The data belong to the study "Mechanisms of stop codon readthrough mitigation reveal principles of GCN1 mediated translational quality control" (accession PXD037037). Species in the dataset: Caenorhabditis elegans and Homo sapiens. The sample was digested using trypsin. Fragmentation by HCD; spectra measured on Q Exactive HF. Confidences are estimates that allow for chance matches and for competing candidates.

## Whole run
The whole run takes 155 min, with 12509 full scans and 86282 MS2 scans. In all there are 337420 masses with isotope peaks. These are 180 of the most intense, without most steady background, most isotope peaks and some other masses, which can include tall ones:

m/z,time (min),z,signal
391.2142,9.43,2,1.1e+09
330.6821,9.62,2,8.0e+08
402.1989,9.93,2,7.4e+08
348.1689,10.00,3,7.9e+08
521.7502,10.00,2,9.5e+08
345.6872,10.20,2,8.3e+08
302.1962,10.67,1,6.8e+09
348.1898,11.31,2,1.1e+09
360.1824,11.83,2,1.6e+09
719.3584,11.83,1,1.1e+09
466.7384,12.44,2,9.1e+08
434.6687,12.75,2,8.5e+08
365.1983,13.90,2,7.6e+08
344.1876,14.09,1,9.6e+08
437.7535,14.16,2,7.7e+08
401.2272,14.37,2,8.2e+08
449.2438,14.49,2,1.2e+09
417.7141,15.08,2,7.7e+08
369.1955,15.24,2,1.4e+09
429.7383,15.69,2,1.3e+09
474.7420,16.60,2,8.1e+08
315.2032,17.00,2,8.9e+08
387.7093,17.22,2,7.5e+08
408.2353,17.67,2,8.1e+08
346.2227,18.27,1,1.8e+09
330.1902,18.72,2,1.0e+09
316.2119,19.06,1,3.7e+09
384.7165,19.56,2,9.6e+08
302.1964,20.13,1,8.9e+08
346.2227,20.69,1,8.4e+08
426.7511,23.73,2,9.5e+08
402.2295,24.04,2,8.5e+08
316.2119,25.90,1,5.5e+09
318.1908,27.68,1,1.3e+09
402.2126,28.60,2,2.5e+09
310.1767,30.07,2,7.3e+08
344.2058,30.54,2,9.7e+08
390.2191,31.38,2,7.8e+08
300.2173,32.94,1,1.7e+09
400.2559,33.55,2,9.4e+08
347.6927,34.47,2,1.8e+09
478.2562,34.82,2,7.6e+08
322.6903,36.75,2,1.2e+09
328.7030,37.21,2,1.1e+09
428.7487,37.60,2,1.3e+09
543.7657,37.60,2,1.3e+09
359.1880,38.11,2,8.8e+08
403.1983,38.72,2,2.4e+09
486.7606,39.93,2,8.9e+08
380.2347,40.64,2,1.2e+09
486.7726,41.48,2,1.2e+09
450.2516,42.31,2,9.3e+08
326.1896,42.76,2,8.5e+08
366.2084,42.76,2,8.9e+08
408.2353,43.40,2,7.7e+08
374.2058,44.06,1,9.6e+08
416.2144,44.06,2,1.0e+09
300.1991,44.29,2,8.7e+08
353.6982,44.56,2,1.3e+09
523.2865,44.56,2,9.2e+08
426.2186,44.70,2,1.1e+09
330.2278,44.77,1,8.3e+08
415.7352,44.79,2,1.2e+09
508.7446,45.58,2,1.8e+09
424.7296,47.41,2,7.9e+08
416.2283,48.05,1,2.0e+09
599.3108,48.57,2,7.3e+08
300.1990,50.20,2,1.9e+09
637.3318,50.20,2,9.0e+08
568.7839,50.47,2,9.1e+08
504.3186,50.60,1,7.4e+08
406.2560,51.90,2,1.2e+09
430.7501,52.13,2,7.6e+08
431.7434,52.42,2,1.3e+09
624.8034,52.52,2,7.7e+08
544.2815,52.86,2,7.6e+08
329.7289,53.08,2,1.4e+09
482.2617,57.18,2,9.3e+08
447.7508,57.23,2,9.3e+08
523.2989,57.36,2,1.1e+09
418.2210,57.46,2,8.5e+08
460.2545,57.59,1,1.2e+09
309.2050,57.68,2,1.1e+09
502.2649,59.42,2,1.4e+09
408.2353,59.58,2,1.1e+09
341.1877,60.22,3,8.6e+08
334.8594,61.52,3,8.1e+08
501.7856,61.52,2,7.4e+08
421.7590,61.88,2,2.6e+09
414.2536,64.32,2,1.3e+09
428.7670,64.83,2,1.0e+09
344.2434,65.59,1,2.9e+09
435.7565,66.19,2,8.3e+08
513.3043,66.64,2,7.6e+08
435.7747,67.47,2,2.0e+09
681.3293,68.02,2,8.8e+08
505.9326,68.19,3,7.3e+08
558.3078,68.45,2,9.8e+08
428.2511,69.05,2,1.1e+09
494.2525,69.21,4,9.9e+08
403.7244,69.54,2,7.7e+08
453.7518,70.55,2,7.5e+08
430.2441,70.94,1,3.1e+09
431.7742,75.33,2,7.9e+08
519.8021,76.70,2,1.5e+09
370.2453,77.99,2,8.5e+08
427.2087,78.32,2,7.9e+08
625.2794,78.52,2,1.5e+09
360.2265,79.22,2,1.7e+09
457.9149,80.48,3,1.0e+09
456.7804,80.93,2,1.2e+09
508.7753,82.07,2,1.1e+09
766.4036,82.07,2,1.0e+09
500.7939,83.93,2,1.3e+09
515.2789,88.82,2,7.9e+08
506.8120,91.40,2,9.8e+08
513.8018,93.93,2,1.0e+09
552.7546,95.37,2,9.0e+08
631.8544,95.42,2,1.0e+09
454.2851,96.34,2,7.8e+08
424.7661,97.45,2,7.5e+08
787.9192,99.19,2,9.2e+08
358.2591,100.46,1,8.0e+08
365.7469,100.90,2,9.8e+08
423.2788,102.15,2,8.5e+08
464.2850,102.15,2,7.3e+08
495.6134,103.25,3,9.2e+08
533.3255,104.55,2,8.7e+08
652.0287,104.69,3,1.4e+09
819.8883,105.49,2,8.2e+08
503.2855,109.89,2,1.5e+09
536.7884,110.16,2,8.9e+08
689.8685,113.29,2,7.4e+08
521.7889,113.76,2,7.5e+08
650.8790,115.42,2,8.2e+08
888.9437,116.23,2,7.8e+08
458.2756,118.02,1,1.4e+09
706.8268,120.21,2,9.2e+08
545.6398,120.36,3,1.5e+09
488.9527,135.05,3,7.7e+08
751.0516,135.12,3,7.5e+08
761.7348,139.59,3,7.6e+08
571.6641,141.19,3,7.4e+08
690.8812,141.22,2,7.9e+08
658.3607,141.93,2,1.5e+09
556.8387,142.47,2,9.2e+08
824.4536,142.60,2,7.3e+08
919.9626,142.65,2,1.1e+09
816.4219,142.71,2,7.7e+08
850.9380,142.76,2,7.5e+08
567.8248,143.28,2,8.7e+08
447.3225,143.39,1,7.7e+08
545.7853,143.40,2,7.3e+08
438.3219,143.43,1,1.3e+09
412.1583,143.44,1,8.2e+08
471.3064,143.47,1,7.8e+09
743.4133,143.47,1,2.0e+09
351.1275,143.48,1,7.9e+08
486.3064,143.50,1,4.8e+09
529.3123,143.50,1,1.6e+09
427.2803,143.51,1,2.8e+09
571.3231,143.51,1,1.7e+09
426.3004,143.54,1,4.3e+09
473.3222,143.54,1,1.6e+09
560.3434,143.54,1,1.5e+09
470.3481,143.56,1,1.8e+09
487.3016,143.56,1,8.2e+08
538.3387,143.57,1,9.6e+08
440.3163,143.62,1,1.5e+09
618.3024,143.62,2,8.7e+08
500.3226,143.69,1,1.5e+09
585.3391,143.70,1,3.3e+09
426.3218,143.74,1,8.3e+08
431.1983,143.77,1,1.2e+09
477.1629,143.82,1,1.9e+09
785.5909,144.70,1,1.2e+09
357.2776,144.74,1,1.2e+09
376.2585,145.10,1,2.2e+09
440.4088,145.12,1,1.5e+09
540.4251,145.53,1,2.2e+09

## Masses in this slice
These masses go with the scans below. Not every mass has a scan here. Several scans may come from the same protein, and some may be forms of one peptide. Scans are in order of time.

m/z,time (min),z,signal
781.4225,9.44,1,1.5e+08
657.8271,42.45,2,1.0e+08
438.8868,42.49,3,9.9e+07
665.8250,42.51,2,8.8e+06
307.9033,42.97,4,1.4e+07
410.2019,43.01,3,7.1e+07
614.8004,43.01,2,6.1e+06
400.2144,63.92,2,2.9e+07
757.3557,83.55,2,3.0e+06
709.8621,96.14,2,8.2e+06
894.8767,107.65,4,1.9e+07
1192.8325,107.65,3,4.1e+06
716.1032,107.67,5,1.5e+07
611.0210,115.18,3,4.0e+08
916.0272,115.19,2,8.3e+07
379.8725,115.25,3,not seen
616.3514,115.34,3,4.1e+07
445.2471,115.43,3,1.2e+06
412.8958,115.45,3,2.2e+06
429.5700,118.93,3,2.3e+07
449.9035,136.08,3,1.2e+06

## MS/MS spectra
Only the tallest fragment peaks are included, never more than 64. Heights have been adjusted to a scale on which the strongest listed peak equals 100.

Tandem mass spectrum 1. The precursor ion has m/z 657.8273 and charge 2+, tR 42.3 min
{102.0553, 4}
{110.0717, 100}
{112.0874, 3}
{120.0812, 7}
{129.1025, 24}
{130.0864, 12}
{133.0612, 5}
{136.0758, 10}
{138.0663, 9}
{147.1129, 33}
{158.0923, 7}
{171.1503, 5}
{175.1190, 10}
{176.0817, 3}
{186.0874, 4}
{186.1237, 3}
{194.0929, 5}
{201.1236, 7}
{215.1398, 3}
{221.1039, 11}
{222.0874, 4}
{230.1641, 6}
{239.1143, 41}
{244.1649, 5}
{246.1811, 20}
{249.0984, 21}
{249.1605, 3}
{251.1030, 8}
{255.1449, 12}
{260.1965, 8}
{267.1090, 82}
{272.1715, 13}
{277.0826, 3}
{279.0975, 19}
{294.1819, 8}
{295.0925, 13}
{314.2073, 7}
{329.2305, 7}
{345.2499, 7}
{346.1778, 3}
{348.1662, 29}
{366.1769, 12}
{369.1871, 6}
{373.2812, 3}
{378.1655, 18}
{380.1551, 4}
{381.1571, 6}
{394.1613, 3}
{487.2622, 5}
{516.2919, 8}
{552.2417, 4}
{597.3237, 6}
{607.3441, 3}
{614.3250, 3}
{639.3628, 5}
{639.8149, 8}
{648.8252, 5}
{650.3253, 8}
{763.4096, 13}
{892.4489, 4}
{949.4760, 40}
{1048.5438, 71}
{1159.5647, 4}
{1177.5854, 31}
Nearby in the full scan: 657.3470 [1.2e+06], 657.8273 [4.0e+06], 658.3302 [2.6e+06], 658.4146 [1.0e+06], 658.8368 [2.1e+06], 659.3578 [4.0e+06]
What each peak is: y1 = 175.1190, y2 = 272.1715, y4 = 487.2622, y5 = 650.3253, y6 = 763.4096, y7 = 892.4489, y8 = 949.4760, y9 = 1048.5438, y10 = 1177.5854, b2 = 267.1090, b3 = 366.1769, b5 = 552.2417, y1-NH3 = 158.0923, y2-NH3 = 255.1449, y3-NH3 = 369.1871, y10-H2O = 1159.5647, b2-H2O = 249.0984, b3-H2O = 348.1662, a2 = 239.1143, precursor-H2O^2 = 648.8252, E immonium = 102.0553, H immonium = 110.0717, R-NH3 immonium = 112.0874, Y immonium = 136.0758
Proposed sequence: HEVGELYTNPR
Reliability: confident, 99%
Source protein: NADH dehydrogenase [ubiquinone] 1 alpha subcomplex subunit 10, mitochondrial (nuo-4, Q21233)

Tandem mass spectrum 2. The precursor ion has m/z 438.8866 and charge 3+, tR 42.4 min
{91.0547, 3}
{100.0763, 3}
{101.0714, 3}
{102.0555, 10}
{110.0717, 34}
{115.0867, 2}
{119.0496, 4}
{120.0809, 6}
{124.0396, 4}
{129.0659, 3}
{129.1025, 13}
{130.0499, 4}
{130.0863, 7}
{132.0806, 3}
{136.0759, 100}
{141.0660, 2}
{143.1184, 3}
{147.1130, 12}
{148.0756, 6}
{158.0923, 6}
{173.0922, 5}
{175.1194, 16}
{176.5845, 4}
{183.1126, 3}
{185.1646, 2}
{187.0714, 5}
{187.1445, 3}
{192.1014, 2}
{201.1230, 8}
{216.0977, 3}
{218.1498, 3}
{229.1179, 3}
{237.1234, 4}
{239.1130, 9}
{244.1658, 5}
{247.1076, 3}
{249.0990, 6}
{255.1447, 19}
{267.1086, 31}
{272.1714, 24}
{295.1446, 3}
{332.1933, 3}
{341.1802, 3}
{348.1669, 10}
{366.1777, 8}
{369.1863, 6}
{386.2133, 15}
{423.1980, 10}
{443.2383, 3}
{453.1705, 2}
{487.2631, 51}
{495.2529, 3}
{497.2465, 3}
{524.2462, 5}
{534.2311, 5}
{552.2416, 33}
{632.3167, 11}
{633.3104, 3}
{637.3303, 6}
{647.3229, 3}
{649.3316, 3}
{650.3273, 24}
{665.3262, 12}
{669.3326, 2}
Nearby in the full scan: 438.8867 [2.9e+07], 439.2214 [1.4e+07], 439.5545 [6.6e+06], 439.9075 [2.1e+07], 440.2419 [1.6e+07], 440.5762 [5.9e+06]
The same neutral mass as scan 1, in a different charge state and at about the same time. Shared peaks include scan 1's b2, b3, b5, y1, y2, y4 and y5.
What each peak is: y1 = 175.1194, y2 = 272.1714, y3 = 386.2133, y4 = 487.2631, y5 = 650.3273, b2 = 267.1086, b3 = 366.1777, b4 = 423.1980, b5 = 552.2416, b6 = 665.3262, y1-NH3 = 158.0923, y2-NH3 = 255.1447, y3-NH3 = 369.1863, y5-H2O = 632.3167, b2-H2O = 249.0990, b3-H2O = 348.1669, b5-H2O = 534.2311, a2 = 239.1130, a5 = 524.2462, a6 = 637.3303, internal-GE = 187.0714, internal-EV-CO = 201.1230, internal-TN = 216.0977, internal-EV = 229.1179, E immonium = 102.0555, H immonium = 110.0717, Y immonium = 136.0759
Proposed sequence: HEVGELYTNPR
Reliability: confident, 99%
Source protein: NADH dehydrogenase [ubiquinone] 1 alpha subcomplex subunit 10, mitochondrial (nuo-4, Q21233)

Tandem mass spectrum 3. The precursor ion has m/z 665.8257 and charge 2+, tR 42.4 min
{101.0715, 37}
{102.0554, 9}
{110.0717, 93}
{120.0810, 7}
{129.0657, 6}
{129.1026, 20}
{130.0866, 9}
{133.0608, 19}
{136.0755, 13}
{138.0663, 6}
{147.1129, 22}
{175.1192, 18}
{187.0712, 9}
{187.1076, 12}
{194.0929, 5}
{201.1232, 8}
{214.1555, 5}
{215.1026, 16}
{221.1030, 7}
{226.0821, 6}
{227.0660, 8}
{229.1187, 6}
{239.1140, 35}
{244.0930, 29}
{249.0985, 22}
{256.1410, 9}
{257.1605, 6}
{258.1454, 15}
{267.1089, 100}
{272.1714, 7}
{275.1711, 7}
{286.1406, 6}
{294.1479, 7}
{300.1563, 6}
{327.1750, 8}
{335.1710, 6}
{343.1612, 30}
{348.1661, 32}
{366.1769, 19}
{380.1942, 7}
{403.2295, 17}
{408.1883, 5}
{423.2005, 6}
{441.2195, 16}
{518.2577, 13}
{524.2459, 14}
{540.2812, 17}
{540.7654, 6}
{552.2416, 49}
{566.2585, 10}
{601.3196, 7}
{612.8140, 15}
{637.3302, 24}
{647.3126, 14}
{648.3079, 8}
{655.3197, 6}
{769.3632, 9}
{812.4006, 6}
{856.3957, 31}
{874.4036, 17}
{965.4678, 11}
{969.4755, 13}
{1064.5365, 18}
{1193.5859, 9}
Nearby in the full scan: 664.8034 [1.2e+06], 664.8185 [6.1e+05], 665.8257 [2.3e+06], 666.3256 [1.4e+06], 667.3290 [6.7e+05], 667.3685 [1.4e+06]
What each peak is: y1 = 175.1192, y8 = 965.4678, y9 = 1064.5365, y10 = 1193.5859, b2 = 267.1089, b3 = 366.1769, b4 = 423.2005, b5 = 552.2416, y5-H2O = 648.3079, b2-H2O = 249.0985, b3-H2O = 348.1661, b6-H2O = 647.3126, a2 = 239.1140, a5 = 524.2459, internal-GE = 187.0712, internal-EV-CO = 201.1232, internal-EV = 229.1187, internal-EVG = 286.1406, internal-GEL = 300.1563, E immonium = 102.0554, H immonium = 110.0717, Y immonium = 136.0755
Proposed sequence: HEVGELYTNP[Oxidation]R
Reliability: doubtful, 35%
Source protein: NADH dehydrogenase [ubiquinone] 1 alpha subcomplex subunit 10, mitochondrial (nuo-4, Q21233), if the peptide is right

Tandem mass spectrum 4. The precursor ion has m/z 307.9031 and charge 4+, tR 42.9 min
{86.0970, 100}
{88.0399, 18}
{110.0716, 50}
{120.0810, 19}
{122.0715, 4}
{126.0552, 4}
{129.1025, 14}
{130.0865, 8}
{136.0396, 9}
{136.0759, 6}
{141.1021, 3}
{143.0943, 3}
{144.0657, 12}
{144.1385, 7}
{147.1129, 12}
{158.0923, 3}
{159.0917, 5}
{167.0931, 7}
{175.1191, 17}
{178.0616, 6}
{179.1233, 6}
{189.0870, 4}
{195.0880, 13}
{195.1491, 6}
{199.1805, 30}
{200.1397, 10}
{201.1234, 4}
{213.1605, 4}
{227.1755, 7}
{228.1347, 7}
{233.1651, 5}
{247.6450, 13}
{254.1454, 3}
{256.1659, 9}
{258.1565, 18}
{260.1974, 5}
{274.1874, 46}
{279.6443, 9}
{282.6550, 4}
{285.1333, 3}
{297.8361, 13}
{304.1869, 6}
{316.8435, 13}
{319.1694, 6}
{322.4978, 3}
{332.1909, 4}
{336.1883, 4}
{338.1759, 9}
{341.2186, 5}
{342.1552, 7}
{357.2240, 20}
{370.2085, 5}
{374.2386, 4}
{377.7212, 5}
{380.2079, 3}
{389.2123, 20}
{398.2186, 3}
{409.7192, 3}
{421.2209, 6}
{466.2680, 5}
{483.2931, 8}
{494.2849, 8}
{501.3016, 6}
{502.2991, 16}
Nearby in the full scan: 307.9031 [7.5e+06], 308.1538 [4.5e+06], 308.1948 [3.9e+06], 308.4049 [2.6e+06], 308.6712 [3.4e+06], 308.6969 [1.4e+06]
What each peak is: y1 = 175.1191, y3 = 421.2209, y4^2 = 279.6443, y5^2 = 336.1883, y6^2 = 409.7192, y7^3 = 319.1694, y8^3 = 338.1759, y1-NH3 = 158.0923, y2-CH4SO = 258.1565, y3-CH4SO = 357.2240, y4-CH4SO = 494.2849, y4-CH4SO^2 = 247.6450, y5-CH4SO^2 = 304.1869, y6-CH4SO^2 = 377.7212, a1 = 88.0399, a2 = 189.0870, internal-GHF = 342.1552, internal-HFL = 398.2186, L/I immonium = 86.0970, H immonium = 110.0716, F immonium = 120.0810
Proposed sequence: DTGHFLHVM[Oxidation]R
Reliability: confident, 98%
Source protein: NADH dehydrogenase [ubiquinone] 1 alpha subcomplex subunit 10, mitochondrial (nuo-4, Q21233)

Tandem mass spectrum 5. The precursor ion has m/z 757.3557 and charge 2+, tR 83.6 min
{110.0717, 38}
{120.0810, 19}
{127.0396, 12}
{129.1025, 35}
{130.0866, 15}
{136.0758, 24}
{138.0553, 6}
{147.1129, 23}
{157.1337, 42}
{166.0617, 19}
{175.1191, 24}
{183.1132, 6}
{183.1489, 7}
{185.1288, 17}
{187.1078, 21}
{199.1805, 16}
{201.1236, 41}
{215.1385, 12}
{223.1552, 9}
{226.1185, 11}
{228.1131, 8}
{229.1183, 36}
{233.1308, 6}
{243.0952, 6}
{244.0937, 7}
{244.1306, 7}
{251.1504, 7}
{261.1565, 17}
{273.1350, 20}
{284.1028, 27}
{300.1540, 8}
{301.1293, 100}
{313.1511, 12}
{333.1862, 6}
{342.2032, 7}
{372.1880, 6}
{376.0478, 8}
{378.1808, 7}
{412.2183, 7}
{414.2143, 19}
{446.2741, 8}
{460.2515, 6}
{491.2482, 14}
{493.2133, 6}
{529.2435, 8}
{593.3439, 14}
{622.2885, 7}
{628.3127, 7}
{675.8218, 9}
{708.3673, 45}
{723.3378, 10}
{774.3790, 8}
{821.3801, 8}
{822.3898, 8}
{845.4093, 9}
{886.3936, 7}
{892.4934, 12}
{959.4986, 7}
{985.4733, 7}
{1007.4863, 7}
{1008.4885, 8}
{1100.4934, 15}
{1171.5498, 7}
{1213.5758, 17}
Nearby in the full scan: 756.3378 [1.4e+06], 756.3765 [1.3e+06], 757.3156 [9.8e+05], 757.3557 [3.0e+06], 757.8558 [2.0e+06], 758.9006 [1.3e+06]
What each peak is: y1 = 147.1129, y2 = 261.1565, y4 = 491.2482, y5 = 622.2885, y6 = 723.3378, y7 = 886.3936, y8 = 985.4733, y9 = 1100.4934, y10 = 1213.5758, y11^2 = 675.8218, b2 = 301.1293, b3 = 414.2143, b4 = 529.2435, b5 = 628.3127, y1-H2O = 129.1025, y1-NH3 = 130.0866, y2-NH3 = 244.1306, y3-H2O = 372.1880, a2 = 273.1350, H immonium = 110.0717, Y immonium = 136.0758
Proposed sequence: YHIDVYTMTENK
Reliability: confident, 99%
Source protein: Proteasome subunit beta (pbs-1, Q966I8)

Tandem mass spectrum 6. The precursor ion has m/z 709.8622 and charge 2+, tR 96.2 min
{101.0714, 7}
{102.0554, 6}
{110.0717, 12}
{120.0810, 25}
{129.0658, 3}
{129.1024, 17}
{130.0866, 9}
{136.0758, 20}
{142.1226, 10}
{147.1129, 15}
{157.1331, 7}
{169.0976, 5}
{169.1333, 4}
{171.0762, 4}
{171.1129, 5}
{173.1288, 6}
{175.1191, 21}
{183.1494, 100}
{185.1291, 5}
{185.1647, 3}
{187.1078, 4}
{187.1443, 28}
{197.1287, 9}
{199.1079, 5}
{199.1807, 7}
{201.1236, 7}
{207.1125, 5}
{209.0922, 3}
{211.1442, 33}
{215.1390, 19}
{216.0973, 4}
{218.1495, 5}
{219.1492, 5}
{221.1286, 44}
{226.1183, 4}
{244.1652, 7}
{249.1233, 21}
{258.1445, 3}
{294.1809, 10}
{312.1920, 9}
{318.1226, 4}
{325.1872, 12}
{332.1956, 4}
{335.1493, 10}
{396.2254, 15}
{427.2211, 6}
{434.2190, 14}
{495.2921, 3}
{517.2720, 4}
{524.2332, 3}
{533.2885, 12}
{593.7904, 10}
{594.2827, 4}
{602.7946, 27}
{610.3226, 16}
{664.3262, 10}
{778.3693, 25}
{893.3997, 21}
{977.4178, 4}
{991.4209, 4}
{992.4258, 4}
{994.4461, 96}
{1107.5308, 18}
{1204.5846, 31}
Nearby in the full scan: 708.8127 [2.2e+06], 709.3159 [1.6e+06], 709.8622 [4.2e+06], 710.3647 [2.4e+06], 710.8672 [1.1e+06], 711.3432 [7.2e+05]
What each peak is: y1 = 175.1191, y2 = 335.1493, y3 = 434.2190, y4 = 533.2885, y5 = 664.3262, y6 = 778.3693, y7 = 893.3997, y8 = 994.4461, y9 = 1107.5308, y10 = 1204.5846, y10^2 = 602.7946, b2 = 215.1390, b3 = 312.1920, y2-NH3 = 318.1226, y8-NH3 = 977.4178, y10-H2O^2 = 593.7904, y10-NH3^2 = 594.2827, b2-H2O = 197.1287, b3-H2O = 294.1809, a2 = 187.1443, internal-TP-CO = 171.1129, internal-PI-CO = 183.1494, internal-TP = 199.1079, internal-PI = 211.1442, internal-PITD = 427.2211
Proposed sequence: ITPITDNMVVC[Carbamidomethyl]R
Reliability: confident, 99%
Source protein: Proteasome subunit beta (pbs-1, Q966I8)

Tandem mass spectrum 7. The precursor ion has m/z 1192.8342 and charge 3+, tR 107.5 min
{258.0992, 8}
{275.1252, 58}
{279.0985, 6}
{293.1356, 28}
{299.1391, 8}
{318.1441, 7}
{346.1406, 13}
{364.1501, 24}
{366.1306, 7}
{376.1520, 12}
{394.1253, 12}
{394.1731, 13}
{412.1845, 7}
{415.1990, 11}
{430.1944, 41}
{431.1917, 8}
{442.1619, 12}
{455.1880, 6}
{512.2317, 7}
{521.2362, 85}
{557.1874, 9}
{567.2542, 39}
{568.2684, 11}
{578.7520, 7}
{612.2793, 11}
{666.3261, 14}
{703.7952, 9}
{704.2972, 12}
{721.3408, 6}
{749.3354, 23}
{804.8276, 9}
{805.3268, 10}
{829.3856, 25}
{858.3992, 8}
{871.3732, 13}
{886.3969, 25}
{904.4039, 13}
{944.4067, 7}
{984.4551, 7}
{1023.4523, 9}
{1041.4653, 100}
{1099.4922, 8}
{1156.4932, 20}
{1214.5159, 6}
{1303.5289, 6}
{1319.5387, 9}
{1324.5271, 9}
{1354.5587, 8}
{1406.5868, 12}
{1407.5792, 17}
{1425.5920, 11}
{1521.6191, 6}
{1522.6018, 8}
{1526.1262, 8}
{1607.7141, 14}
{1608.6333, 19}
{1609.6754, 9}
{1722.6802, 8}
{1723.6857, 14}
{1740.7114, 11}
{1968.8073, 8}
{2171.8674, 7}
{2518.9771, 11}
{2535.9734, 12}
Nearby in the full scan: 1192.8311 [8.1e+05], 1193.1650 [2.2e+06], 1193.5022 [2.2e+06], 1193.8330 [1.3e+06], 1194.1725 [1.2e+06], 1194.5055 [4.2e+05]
What each peak is: y2 = 293.1356, y3 = 430.1944, y4 = 567.2542, y5 = 666.3261, y6 = 829.3856, y6^2 = 415.1990, y7 = 944.4067, y8 = 1041.4653, y8^2 = 521.2362, y9 = 1156.4932, y9^2 = 578.7520, y10 = 1319.5387, y11 = 1406.5868, y11^2 = 703.7952, y12 = 1521.6191, y13 = 1608.6333, y13^2 = 804.8276, y14 = 1723.6857, y22^2 = 1303.5289, b3 = 364.1501, b11 = 1324.5271, b12 = 1425.5920, b15 = 1740.7114, b17 = 1968.8073, b22 = 2535.9734, y2-H2O = 275.1252, y3-H2O = 412.1845, y8-H2O = 1023.4523, y8-H2O^2 = 512.2317, b3-H2O = 346.1406, b12-H2O = 1407.5792, b12-H2O^2 = 704.2972, b14-H2O = 1607.7141, b15-H2O = 1722.6802, internal-YD = 279.0985, internal-DSY = 366.1306, internal-YDP = 376.1520, internal-YDD = 394.1253, internal-YYD = 442.1619, internal-TSHE = 455.1880, internal-YYDD = 557.1874, internal-PDYVH = 612.2793, internal-PDYVHH = 749.3354, y13^2 M+1 = 805.3268
Proposed sequence: EAYYDDLTSHETSLDLDSDSYDPDYVHHHH
Reliability: confident, 99%
Source protein: NADH dehydrogenase [ubiquinone] 1 alpha subcomplex subunit 10, mitochondrial (nuo-4, Q21233)

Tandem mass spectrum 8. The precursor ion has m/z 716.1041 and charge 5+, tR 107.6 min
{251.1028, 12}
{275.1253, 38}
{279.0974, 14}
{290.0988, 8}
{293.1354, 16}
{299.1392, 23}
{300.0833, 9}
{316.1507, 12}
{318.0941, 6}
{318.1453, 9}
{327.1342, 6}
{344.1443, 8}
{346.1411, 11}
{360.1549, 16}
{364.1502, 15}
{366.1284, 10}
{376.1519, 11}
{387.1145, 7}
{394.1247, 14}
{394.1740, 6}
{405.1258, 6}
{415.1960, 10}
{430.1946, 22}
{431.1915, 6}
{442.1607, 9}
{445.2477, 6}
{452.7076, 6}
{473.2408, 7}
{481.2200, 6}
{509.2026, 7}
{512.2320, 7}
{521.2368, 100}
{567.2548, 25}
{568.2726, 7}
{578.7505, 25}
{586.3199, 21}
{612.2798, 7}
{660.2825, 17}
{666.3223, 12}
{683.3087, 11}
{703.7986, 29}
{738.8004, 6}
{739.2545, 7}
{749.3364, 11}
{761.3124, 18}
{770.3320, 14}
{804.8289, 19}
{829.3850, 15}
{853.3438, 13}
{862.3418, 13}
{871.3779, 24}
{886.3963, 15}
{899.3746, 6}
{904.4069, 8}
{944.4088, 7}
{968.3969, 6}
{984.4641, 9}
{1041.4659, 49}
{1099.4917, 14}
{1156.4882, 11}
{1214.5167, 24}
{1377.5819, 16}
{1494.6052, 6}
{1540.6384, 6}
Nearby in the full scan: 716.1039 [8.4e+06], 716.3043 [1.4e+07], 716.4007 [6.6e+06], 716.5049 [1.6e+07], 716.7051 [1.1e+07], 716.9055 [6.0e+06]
The same neutral mass as scan 7, at another charge and at about the same time. Recurring here: that scan's y6^2, y7, y8, y8^2, y9, y9^2, y11^2 and y13^2.
What each peak is: y2 = 293.1354, y3 = 430.1946, y4 = 567.2548, y5 = 666.3223, y6 = 829.3850, y6^2 = 415.1960, y7 = 944.4088, y8 = 1041.4659, y8^2 = 521.2368, y9 = 1156.4882, y9^2 = 578.7505, y10^2 = 660.2825, y11^2 = 703.7986, y12^2 = 761.3124, y13^2 = 804.8289, y14^2 = 862.3418, b3 = 364.1502, y2-H2O = 275.1253, y8-H2O^2 = 512.2320, y14-H2O^2 = 853.3438, b3-H2O = 346.1411, b4-H2O = 509.2026, b6-H2O = 739.2545, b13-H2O = 1494.6052, internal-SY = 251.1028, internal-YD = 279.0974, internal-SDS = 290.0988, internal-YY-CO = 299.1392, internal-DSD-H2O = 300.0833, internal-SLD = 316.1507, internal-DSD = 318.0941, internal-YY = 327.1342, internal-DDL = 344.1443, internal-DSY = 366.1284, internal-YDP = 376.1519, internal-YDD = 394.1247, internal-DSDS = 405.1258, internal-YYD = 442.1607, internal-PDYVH = 612.2798, internal-PDYVHH = 749.3364
Proposed sequence: EAYYDDLTSHETSLDLDSDSYDPDYVHHHH
Reliability: fairly confident, 90%
Source protein: NADH dehydrogenase [ubiquinone] 1 alpha subcomplex subunit 10, mitochondrial (nuo-4, Q21233)

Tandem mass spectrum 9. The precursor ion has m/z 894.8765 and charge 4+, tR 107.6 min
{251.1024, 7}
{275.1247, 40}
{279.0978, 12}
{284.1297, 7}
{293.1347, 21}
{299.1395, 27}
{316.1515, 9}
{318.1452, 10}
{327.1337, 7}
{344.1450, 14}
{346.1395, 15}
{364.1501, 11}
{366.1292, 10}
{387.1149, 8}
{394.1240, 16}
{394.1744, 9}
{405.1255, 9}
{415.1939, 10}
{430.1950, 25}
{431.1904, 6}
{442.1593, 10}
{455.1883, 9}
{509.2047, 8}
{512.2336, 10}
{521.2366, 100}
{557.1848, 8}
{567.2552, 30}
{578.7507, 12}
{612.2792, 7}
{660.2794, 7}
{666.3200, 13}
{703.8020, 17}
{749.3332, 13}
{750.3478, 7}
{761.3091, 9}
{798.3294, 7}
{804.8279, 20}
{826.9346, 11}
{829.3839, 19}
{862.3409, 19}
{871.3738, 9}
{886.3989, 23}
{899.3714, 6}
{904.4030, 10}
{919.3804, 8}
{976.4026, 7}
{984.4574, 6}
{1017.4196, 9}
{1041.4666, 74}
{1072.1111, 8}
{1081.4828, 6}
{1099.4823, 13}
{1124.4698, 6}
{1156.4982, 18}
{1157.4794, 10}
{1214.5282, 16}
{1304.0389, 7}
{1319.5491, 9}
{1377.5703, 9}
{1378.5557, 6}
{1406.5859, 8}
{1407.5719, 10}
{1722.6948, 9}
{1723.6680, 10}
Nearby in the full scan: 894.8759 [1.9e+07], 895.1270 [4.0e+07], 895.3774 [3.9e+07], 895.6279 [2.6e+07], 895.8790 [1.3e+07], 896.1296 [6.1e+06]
Same neutral mass as scan 7, at another charge and at about the same time. Shared peaks include scan 7's y8^2, y9, y9^2, y10, y11, y11^2, y13^2 and y14.
What each peak is: y2 = 293.1347, y3 = 430.1950, y4 = 567.2552, y4^2 = 284.1297, y5 = 666.3200, y6 = 829.3839, y6^2 = 415.1939, y8 = 1041.4666, y8^2 = 521.2366, y9 = 1156.4982, y9^2 = 578.7507, y10 = 1319.5491, y10^2 = 660.2794, y11 = 1406.5859, y11^2 = 703.8020, y12^2 = 761.3091, y13^2 = 804.8279, y14 = 1723.6680, y14^2 = 862.3409, y16^2 = 976.4026, y26^3 = 1017.4196, b3 = 364.1501, y2-H2O = 275.1247, y8-H2O^2 = 512.2336, b3-H2O = 346.1395, b4-H2O = 509.2047, b12-H2O = 1407.5719, b15-H2O = 1722.6948, internal-SY = 251.1024, internal-YD = 279.0978, internal-YY-CO = 299.1395, internal-SLD = 316.1515, internal-YY = 327.1337, internal-DDL = 344.1450, internal-DSY = 366.1292, internal-YDD = 394.1240, internal-DSDS = 405.1255, internal-YYD = 442.1593, internal-TSHE = 455.1883, internal-YYDD = 557.1848, internal-PDYVH = 612.2792, internal-PDYVHH = 749.3332
Proposed sequence: EAYYDDLTSHETSLDLDSDSYDPDYVHHHH
Reliability: confident, 99%
Source protein: NADH dehydrogenase [ubiquinone] 1 alpha subcomplex subunit 10, mitochondrial (nuo-4, Q21233)

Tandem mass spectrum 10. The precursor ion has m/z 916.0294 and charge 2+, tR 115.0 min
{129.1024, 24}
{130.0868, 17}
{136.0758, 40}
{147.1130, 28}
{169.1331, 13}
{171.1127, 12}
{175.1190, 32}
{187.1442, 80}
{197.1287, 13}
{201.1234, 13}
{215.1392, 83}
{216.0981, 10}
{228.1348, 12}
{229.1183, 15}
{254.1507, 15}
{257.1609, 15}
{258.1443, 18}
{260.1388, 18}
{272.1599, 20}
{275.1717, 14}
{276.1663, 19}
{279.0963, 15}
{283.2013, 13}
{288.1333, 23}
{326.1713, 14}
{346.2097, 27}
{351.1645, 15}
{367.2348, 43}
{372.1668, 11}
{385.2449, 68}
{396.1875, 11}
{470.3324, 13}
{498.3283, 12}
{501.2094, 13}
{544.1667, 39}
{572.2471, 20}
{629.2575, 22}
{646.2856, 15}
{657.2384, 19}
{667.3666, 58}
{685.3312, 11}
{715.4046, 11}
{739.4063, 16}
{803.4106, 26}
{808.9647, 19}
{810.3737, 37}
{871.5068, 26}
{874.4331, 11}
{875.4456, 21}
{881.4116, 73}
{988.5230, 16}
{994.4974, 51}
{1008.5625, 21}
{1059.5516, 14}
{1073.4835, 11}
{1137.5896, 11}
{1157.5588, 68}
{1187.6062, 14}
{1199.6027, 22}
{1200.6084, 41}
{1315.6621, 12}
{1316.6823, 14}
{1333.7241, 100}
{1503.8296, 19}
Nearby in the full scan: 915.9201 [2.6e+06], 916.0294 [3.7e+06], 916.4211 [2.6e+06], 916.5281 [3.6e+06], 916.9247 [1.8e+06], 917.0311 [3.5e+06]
What each peak is: y1 = 147.1130, y2 = 275.1717, y3 = 346.2097, y6 = 715.4046, y8 = 871.5068, y9 = 1008.5625, y10 = 1137.5896, y12 = 1333.7241, y12^2 = 667.3666, y14 = 1503.8296, y15^2 = 808.9647, b2 = 215.1392, b4 = 385.2449, b5 = 498.3283, y1-H2O = 129.1024, y1-NH3 = 130.0868, y2-H2O = 257.1609, y2-NH3 = 258.1443, b2-H2O = 197.1287, b4-H2O = 367.2348, a2 = 187.1442, a5 = 470.3324, internal-IG = 171.1127, internal-VE-CO = 201.1234, internal-VQ = 228.1348, internal-VE = 229.1183, internal-PVE = 326.1713
Proposed sequence: TIIGLPVEHGVQQLAQK
Reliability: confident, 99%
Source protein: Uterine Lumin Expressed/locailized (ule-3, Q18947)

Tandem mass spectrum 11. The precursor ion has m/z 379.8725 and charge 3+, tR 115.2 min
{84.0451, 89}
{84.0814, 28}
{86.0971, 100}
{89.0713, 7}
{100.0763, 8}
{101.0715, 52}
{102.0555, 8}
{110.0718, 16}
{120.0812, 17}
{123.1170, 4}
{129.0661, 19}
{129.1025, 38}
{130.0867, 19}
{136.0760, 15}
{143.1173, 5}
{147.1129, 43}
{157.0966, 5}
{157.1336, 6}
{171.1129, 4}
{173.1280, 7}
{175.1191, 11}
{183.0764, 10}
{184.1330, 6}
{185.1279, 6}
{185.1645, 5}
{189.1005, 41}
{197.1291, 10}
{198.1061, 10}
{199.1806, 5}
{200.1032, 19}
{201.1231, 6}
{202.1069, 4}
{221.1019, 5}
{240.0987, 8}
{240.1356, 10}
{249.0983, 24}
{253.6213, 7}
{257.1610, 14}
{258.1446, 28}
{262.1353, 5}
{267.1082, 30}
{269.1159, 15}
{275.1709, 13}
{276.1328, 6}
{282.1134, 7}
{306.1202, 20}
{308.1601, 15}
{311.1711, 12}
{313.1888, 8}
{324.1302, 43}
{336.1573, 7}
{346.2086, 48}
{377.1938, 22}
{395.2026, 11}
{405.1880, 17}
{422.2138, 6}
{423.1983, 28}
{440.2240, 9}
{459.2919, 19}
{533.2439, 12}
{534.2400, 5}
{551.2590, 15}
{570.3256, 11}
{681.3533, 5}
Against scan 10, this peptide measures about 693.45 Da lighter. The peaks in common include scan 10's y1, y2 and y3.
What each peak is: y1 = 147.1129, y2 = 275.1709, y3 = 346.2086, y4 = 459.2919, b2 = 267.1082, b3 = 324.1302, b4 = 423.1983, b5 = 551.2590, b5^2 = 276.1328, y1-H2O = 129.1025, y1-NH3 = 130.0867, y2-H2O = 257.1610, y2-NH3 = 258.1446, y5-NH3 = 570.3256, b2-H2O = 249.0983, b3-H2O = 306.1202, b4-H2O = 405.1880, b5-H2O = 533.2439, a1 = 102.0555, a4 = 395.2026, internal-GV = 157.0966, internal-LA-CO = 157.1336, internal-LA = 185.1279, internal-AQ = 200.1032, internal-QLA = 313.1888, internal-HGVQ = 422.2138, E-H2O immonium = 84.0451, K-NH3 immonium = 84.0814, L/I immonium = 86.0971, Q immonium = 101.0715, H immonium = 110.0718
Proposed sequence: EHGVQQLAQK
Reliability: confident, 99%
Source protein: Uterine Lumin Expressed/locailized (ule-3, Q18947)

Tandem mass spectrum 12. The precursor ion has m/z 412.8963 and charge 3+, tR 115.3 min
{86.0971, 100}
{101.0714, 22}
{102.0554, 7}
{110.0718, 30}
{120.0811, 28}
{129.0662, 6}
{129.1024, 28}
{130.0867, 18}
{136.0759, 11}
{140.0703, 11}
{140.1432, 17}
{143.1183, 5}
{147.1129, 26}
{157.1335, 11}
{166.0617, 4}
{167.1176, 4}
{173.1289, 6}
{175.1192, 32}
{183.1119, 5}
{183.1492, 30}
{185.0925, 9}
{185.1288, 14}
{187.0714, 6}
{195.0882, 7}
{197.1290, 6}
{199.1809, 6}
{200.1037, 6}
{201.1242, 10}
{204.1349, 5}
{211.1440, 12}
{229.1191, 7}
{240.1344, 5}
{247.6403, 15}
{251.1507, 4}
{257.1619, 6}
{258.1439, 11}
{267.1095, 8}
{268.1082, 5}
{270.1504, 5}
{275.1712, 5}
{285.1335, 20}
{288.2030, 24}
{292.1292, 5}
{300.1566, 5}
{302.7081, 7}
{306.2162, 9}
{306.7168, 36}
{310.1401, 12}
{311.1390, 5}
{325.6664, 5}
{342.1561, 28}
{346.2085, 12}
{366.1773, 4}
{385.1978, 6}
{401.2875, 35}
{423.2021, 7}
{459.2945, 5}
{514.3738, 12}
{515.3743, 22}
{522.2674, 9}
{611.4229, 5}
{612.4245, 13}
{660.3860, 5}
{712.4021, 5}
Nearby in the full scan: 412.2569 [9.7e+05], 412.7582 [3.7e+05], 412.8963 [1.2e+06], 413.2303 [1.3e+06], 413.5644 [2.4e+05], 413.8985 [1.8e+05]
Compared with scan 11, the neutral mass is about 99.07 Da heavier. Shared peaks include scan 11's y1, y2, y3 and y4. Moved by the same mass, divided by the ion's charge: scan 11's b2 to 366.1773 (b3 here), b3 to 423.2021 (b4 here), b4 to 522.2674 (b5 here), b5^2 to 325.6664 (b6^2 here).
What each peak is: y1 = 147.1129, y2 = 275.1712, y3 = 346.2085, y4 = 459.2945, b2 = 229.1191, b3 = 366.1773, b4 = 423.2021, b5 = 522.2674, b6^2 = 325.6664, y1-H2O = 129.1024, y1-NH3 = 130.0867, y2-H2O = 257.1619, y2-NH3 = 258.1439, a2 = 201.1242, L/I immonium = 86.0971, Q immonium = 101.0714, E immonium = 102.0554, H immonium = 110.0718
Proposed sequence: VEHGVQQLAQK
Reliability: confident, 99%
Source protein: Uterine Lumin Expressed/locailized (ule-3, Q18947)

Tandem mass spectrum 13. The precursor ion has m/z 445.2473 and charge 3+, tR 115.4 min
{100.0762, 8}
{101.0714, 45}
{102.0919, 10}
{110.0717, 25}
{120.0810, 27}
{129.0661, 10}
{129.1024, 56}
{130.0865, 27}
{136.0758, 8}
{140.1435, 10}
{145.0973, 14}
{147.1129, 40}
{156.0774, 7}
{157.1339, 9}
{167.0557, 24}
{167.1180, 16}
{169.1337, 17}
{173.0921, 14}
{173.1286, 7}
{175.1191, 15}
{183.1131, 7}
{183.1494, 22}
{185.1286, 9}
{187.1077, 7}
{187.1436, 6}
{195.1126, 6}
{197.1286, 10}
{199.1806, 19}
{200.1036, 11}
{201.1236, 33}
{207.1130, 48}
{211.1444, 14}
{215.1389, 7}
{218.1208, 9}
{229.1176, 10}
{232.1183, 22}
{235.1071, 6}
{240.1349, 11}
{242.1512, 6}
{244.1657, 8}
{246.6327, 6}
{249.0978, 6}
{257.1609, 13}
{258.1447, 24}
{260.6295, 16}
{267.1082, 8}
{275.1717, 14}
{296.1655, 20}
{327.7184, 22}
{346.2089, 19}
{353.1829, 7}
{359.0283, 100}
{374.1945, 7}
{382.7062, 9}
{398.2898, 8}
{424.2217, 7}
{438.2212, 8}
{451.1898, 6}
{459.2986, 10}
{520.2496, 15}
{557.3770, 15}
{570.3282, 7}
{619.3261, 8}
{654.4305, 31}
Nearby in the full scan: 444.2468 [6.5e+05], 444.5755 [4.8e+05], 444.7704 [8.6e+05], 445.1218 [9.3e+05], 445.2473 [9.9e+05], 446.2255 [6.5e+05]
Compared with scan 12, the neutral mass is about 97.05 Da heavier. The two peak together, so the shorter may have broken off the longer in the ion source. The peaks in common include that scan's y1, y2, y3 and y4. Moved by the same mass, divided by the ion's charge: that scan's b4 to 520.2496 (b5 here), b5 to 619.3261 (b6 here), b6^2 to 374.1945 (b7^2 here).
What each peak is: y1 = 147.1129, y2 = 275.1717, y3 = 346.2089, y4 = 459.2986, b2 = 197.1286, b4^2 = 232.1183, b5 = 520.2496, b5^2 = 260.6295, b6 = 619.3261, b7^2 = 374.1945, b8^2 = 438.2212, y1-H2O = 129.1024, y1-NH3 = 130.0865, y2-H2O = 257.1609, y2-NH3 = 258.1447, y5-NH3 = 570.3282, a2 = 169.1337, Q immonium = 101.0714, H immonium = 110.0717
Proposed sequence: PVEHGVQQLAQK
Reliability: confident, 99%
Source protein: Uterine Lumin Expressed/locailized (ule-3, Q18947)

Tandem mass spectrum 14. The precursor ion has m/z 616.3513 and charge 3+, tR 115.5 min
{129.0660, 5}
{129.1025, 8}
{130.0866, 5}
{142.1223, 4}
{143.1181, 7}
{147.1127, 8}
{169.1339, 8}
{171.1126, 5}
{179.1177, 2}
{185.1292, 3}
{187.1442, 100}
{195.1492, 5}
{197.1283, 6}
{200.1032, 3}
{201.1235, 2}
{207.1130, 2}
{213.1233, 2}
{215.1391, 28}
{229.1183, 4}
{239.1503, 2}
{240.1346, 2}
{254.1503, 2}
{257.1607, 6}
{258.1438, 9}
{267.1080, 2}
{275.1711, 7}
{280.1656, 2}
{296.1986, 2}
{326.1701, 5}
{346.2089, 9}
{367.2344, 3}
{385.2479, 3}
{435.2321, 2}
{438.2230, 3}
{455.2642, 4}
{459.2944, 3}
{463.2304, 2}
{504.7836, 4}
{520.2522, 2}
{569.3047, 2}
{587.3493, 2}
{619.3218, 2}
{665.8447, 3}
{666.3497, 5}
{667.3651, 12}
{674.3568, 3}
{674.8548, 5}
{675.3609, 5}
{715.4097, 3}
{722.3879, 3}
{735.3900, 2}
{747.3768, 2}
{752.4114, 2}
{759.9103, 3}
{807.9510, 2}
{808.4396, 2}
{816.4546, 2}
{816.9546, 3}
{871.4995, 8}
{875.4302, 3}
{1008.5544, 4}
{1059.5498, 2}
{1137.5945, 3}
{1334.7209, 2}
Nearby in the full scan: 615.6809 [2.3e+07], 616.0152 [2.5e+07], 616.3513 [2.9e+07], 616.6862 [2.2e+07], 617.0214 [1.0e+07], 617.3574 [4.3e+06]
Relative to scan 10, this peptide measures about 15.99 Da heavier. The peaks in common include that scan's b4, y1, y2, y3, y6, y8, y9 and y10. Moved by the same mass, divided by the ion's charge: that scan's y12^2 to 675.3609, y15^2 to 816.9546.
What each peak is: y1 = 147.1127, y2 = 275.1711, y3 = 346.2089, y4 = 459.2944, y5 = 587.3493, y6 = 715.4097, y8 = 871.4995, y9 = 1008.5544, y9^2 = 504.7836, y10 = 1137.5945, y10^2 = 569.3047, y12^2 = 675.3609, y15^2 = 816.9546, b2 = 215.1391, b4 = 385.2479, y1-H2O = 129.1025, y1-NH3 = 130.0866, y2-H2O = 257.1607, y2-NH3 = 258.1438, y12-H2O^2 = 666.3497, y15-H2O^2 = 807.9510, y15-NH3^2 = 808.4396, b2-H2O = 197.1283, b4-H2O = 367.2344, a2 = 187.1442, internal-IG-CO = 143.1181, internal-IG = 171.1126, internal-LA = 185.1292, internal-AQ = 200.1032, internal-VE-CO = 201.1235, internal-P[Oxidation]V = 213.1233, internal-VE = 229.1183, internal-EH = 267.1080
Proposed sequence: TIIGLP[Oxidation]VEHGVQQLAQK
Reliability: leaning, 65%
Source protein: Uterine Lumin Expressed/locailized (ule-3, Q18947), if the peptide is right

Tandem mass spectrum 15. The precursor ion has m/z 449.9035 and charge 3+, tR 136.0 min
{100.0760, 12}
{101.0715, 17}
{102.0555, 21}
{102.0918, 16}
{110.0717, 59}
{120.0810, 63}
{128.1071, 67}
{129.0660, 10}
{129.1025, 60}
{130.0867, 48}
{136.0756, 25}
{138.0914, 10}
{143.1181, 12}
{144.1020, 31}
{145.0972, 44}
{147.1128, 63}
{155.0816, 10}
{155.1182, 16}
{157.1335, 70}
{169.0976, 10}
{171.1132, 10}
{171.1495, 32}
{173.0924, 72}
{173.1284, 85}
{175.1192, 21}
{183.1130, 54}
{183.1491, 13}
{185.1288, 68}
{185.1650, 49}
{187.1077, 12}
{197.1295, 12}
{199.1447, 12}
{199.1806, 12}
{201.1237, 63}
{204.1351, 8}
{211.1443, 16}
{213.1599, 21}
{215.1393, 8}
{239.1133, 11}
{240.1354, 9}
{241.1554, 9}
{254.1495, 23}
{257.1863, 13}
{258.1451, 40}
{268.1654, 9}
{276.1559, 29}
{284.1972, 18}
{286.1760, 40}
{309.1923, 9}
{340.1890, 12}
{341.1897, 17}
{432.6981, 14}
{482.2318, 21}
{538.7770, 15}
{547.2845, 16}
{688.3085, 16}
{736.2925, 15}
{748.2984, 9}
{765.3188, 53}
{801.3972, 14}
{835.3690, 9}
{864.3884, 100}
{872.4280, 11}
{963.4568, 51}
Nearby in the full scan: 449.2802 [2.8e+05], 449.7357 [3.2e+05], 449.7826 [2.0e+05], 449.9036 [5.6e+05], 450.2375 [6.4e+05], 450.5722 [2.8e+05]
What each peak is: y1 = 147.1128, y2 = 276.1559, y4 = 547.2845, y6 = 765.3188, y7 = 864.3884, y7^2 = 432.6981, y8 = 963.4568, y8^2 = 482.2318, y9^2 = 538.7770, b2 = 201.1237, y1-H2O = 129.1025, y1-NH3 = 130.0867, y2-H2O = 258.1451, y6-NH3 = 748.2984, b2-H2O = 183.1130, b3-H2O = 254.1495, a2 = 173.1284, internal-TAL-H2O = 268.1654, internal-ALV = 284.1972, internal-TAL = 286.1760, E immonium = 102.0555
Proposed sequence: VTALVVCDRDEK
Reliability: confident, 99%
Source protein: Uterine Lumin Expressed/locailized (ule-3, Q18947)

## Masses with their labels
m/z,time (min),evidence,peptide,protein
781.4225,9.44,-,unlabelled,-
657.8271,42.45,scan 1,HEVGELYTNPR,nuo-4
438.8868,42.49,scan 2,HEVGELYTNPR,nuo-4
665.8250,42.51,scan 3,HEVGELYTNP[Oxidation]R (only a guess),"nuo-4, if the peptide is right"
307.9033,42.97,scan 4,DTGHFLHVM[Oxidation]R,nuo-4
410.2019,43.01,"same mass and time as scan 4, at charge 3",DTGHFLHVM[Oxidation]R,nuo-4
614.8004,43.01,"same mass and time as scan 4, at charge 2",DTGHFLHVM[Oxidation]R,nuo-4
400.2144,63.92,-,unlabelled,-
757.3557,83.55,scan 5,YHIDVYTMTENK,pbs-1
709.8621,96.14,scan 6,ITPITDNMVVC[Carbamidomethyl]R,pbs-1
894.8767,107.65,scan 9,EAYYDDLTSHETSLDLDSDSYDPDYVHHHH,nuo-4
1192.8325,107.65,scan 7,EAYYDDLTSHETSLDLDSDSYDPDYVHHHH,nuo-4
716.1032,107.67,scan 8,EAYYDDLTSHETSLDLDSDSYDPDYVHHHH,nuo-4
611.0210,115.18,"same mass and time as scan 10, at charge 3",TIIGLPVEHGVQQLAQK,ule-3
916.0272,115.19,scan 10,TIIGLPVEHGVQQLAQK,ule-3
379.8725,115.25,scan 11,EHGVQQLAQK,ule-3
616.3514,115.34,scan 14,TIIGLP[Oxidation]VEHGVQQLAQK (uncertain),"ule-3, if the peptide is right"
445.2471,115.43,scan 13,PVEHGVQQLAQK,ule-3
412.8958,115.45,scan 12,VEHGVQQLAQK,ule-3
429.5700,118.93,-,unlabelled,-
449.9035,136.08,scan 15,VTALVVCDRDEK,ule-3

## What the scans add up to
- Scans 1, 2, 4, 7, 8 and 9: 3 peptides of NADH dehydrogenase [ubiquinone] 1 alpha subcomplex subunit 10, mitochondrial (nuo-4, Q21233). These scans cover residues 344-364 and 407-436 of its 436 residues. Scan 3 may belong here too.
- Scans 5 and 6: 2 peptides of Proteasome subunit beta (pbs-1, Q966I8). These scans cover residues 60-71 and 87-98 of its 242 residues.
- Scans 10, 11, 12, 13 and 15: 5 peptides of Uterine Lumin Expressed/locailized (ule-3, Q18947). These scans cover residues 93-104 and 175-191 of its 317 residues. Scan 14 may belong here too.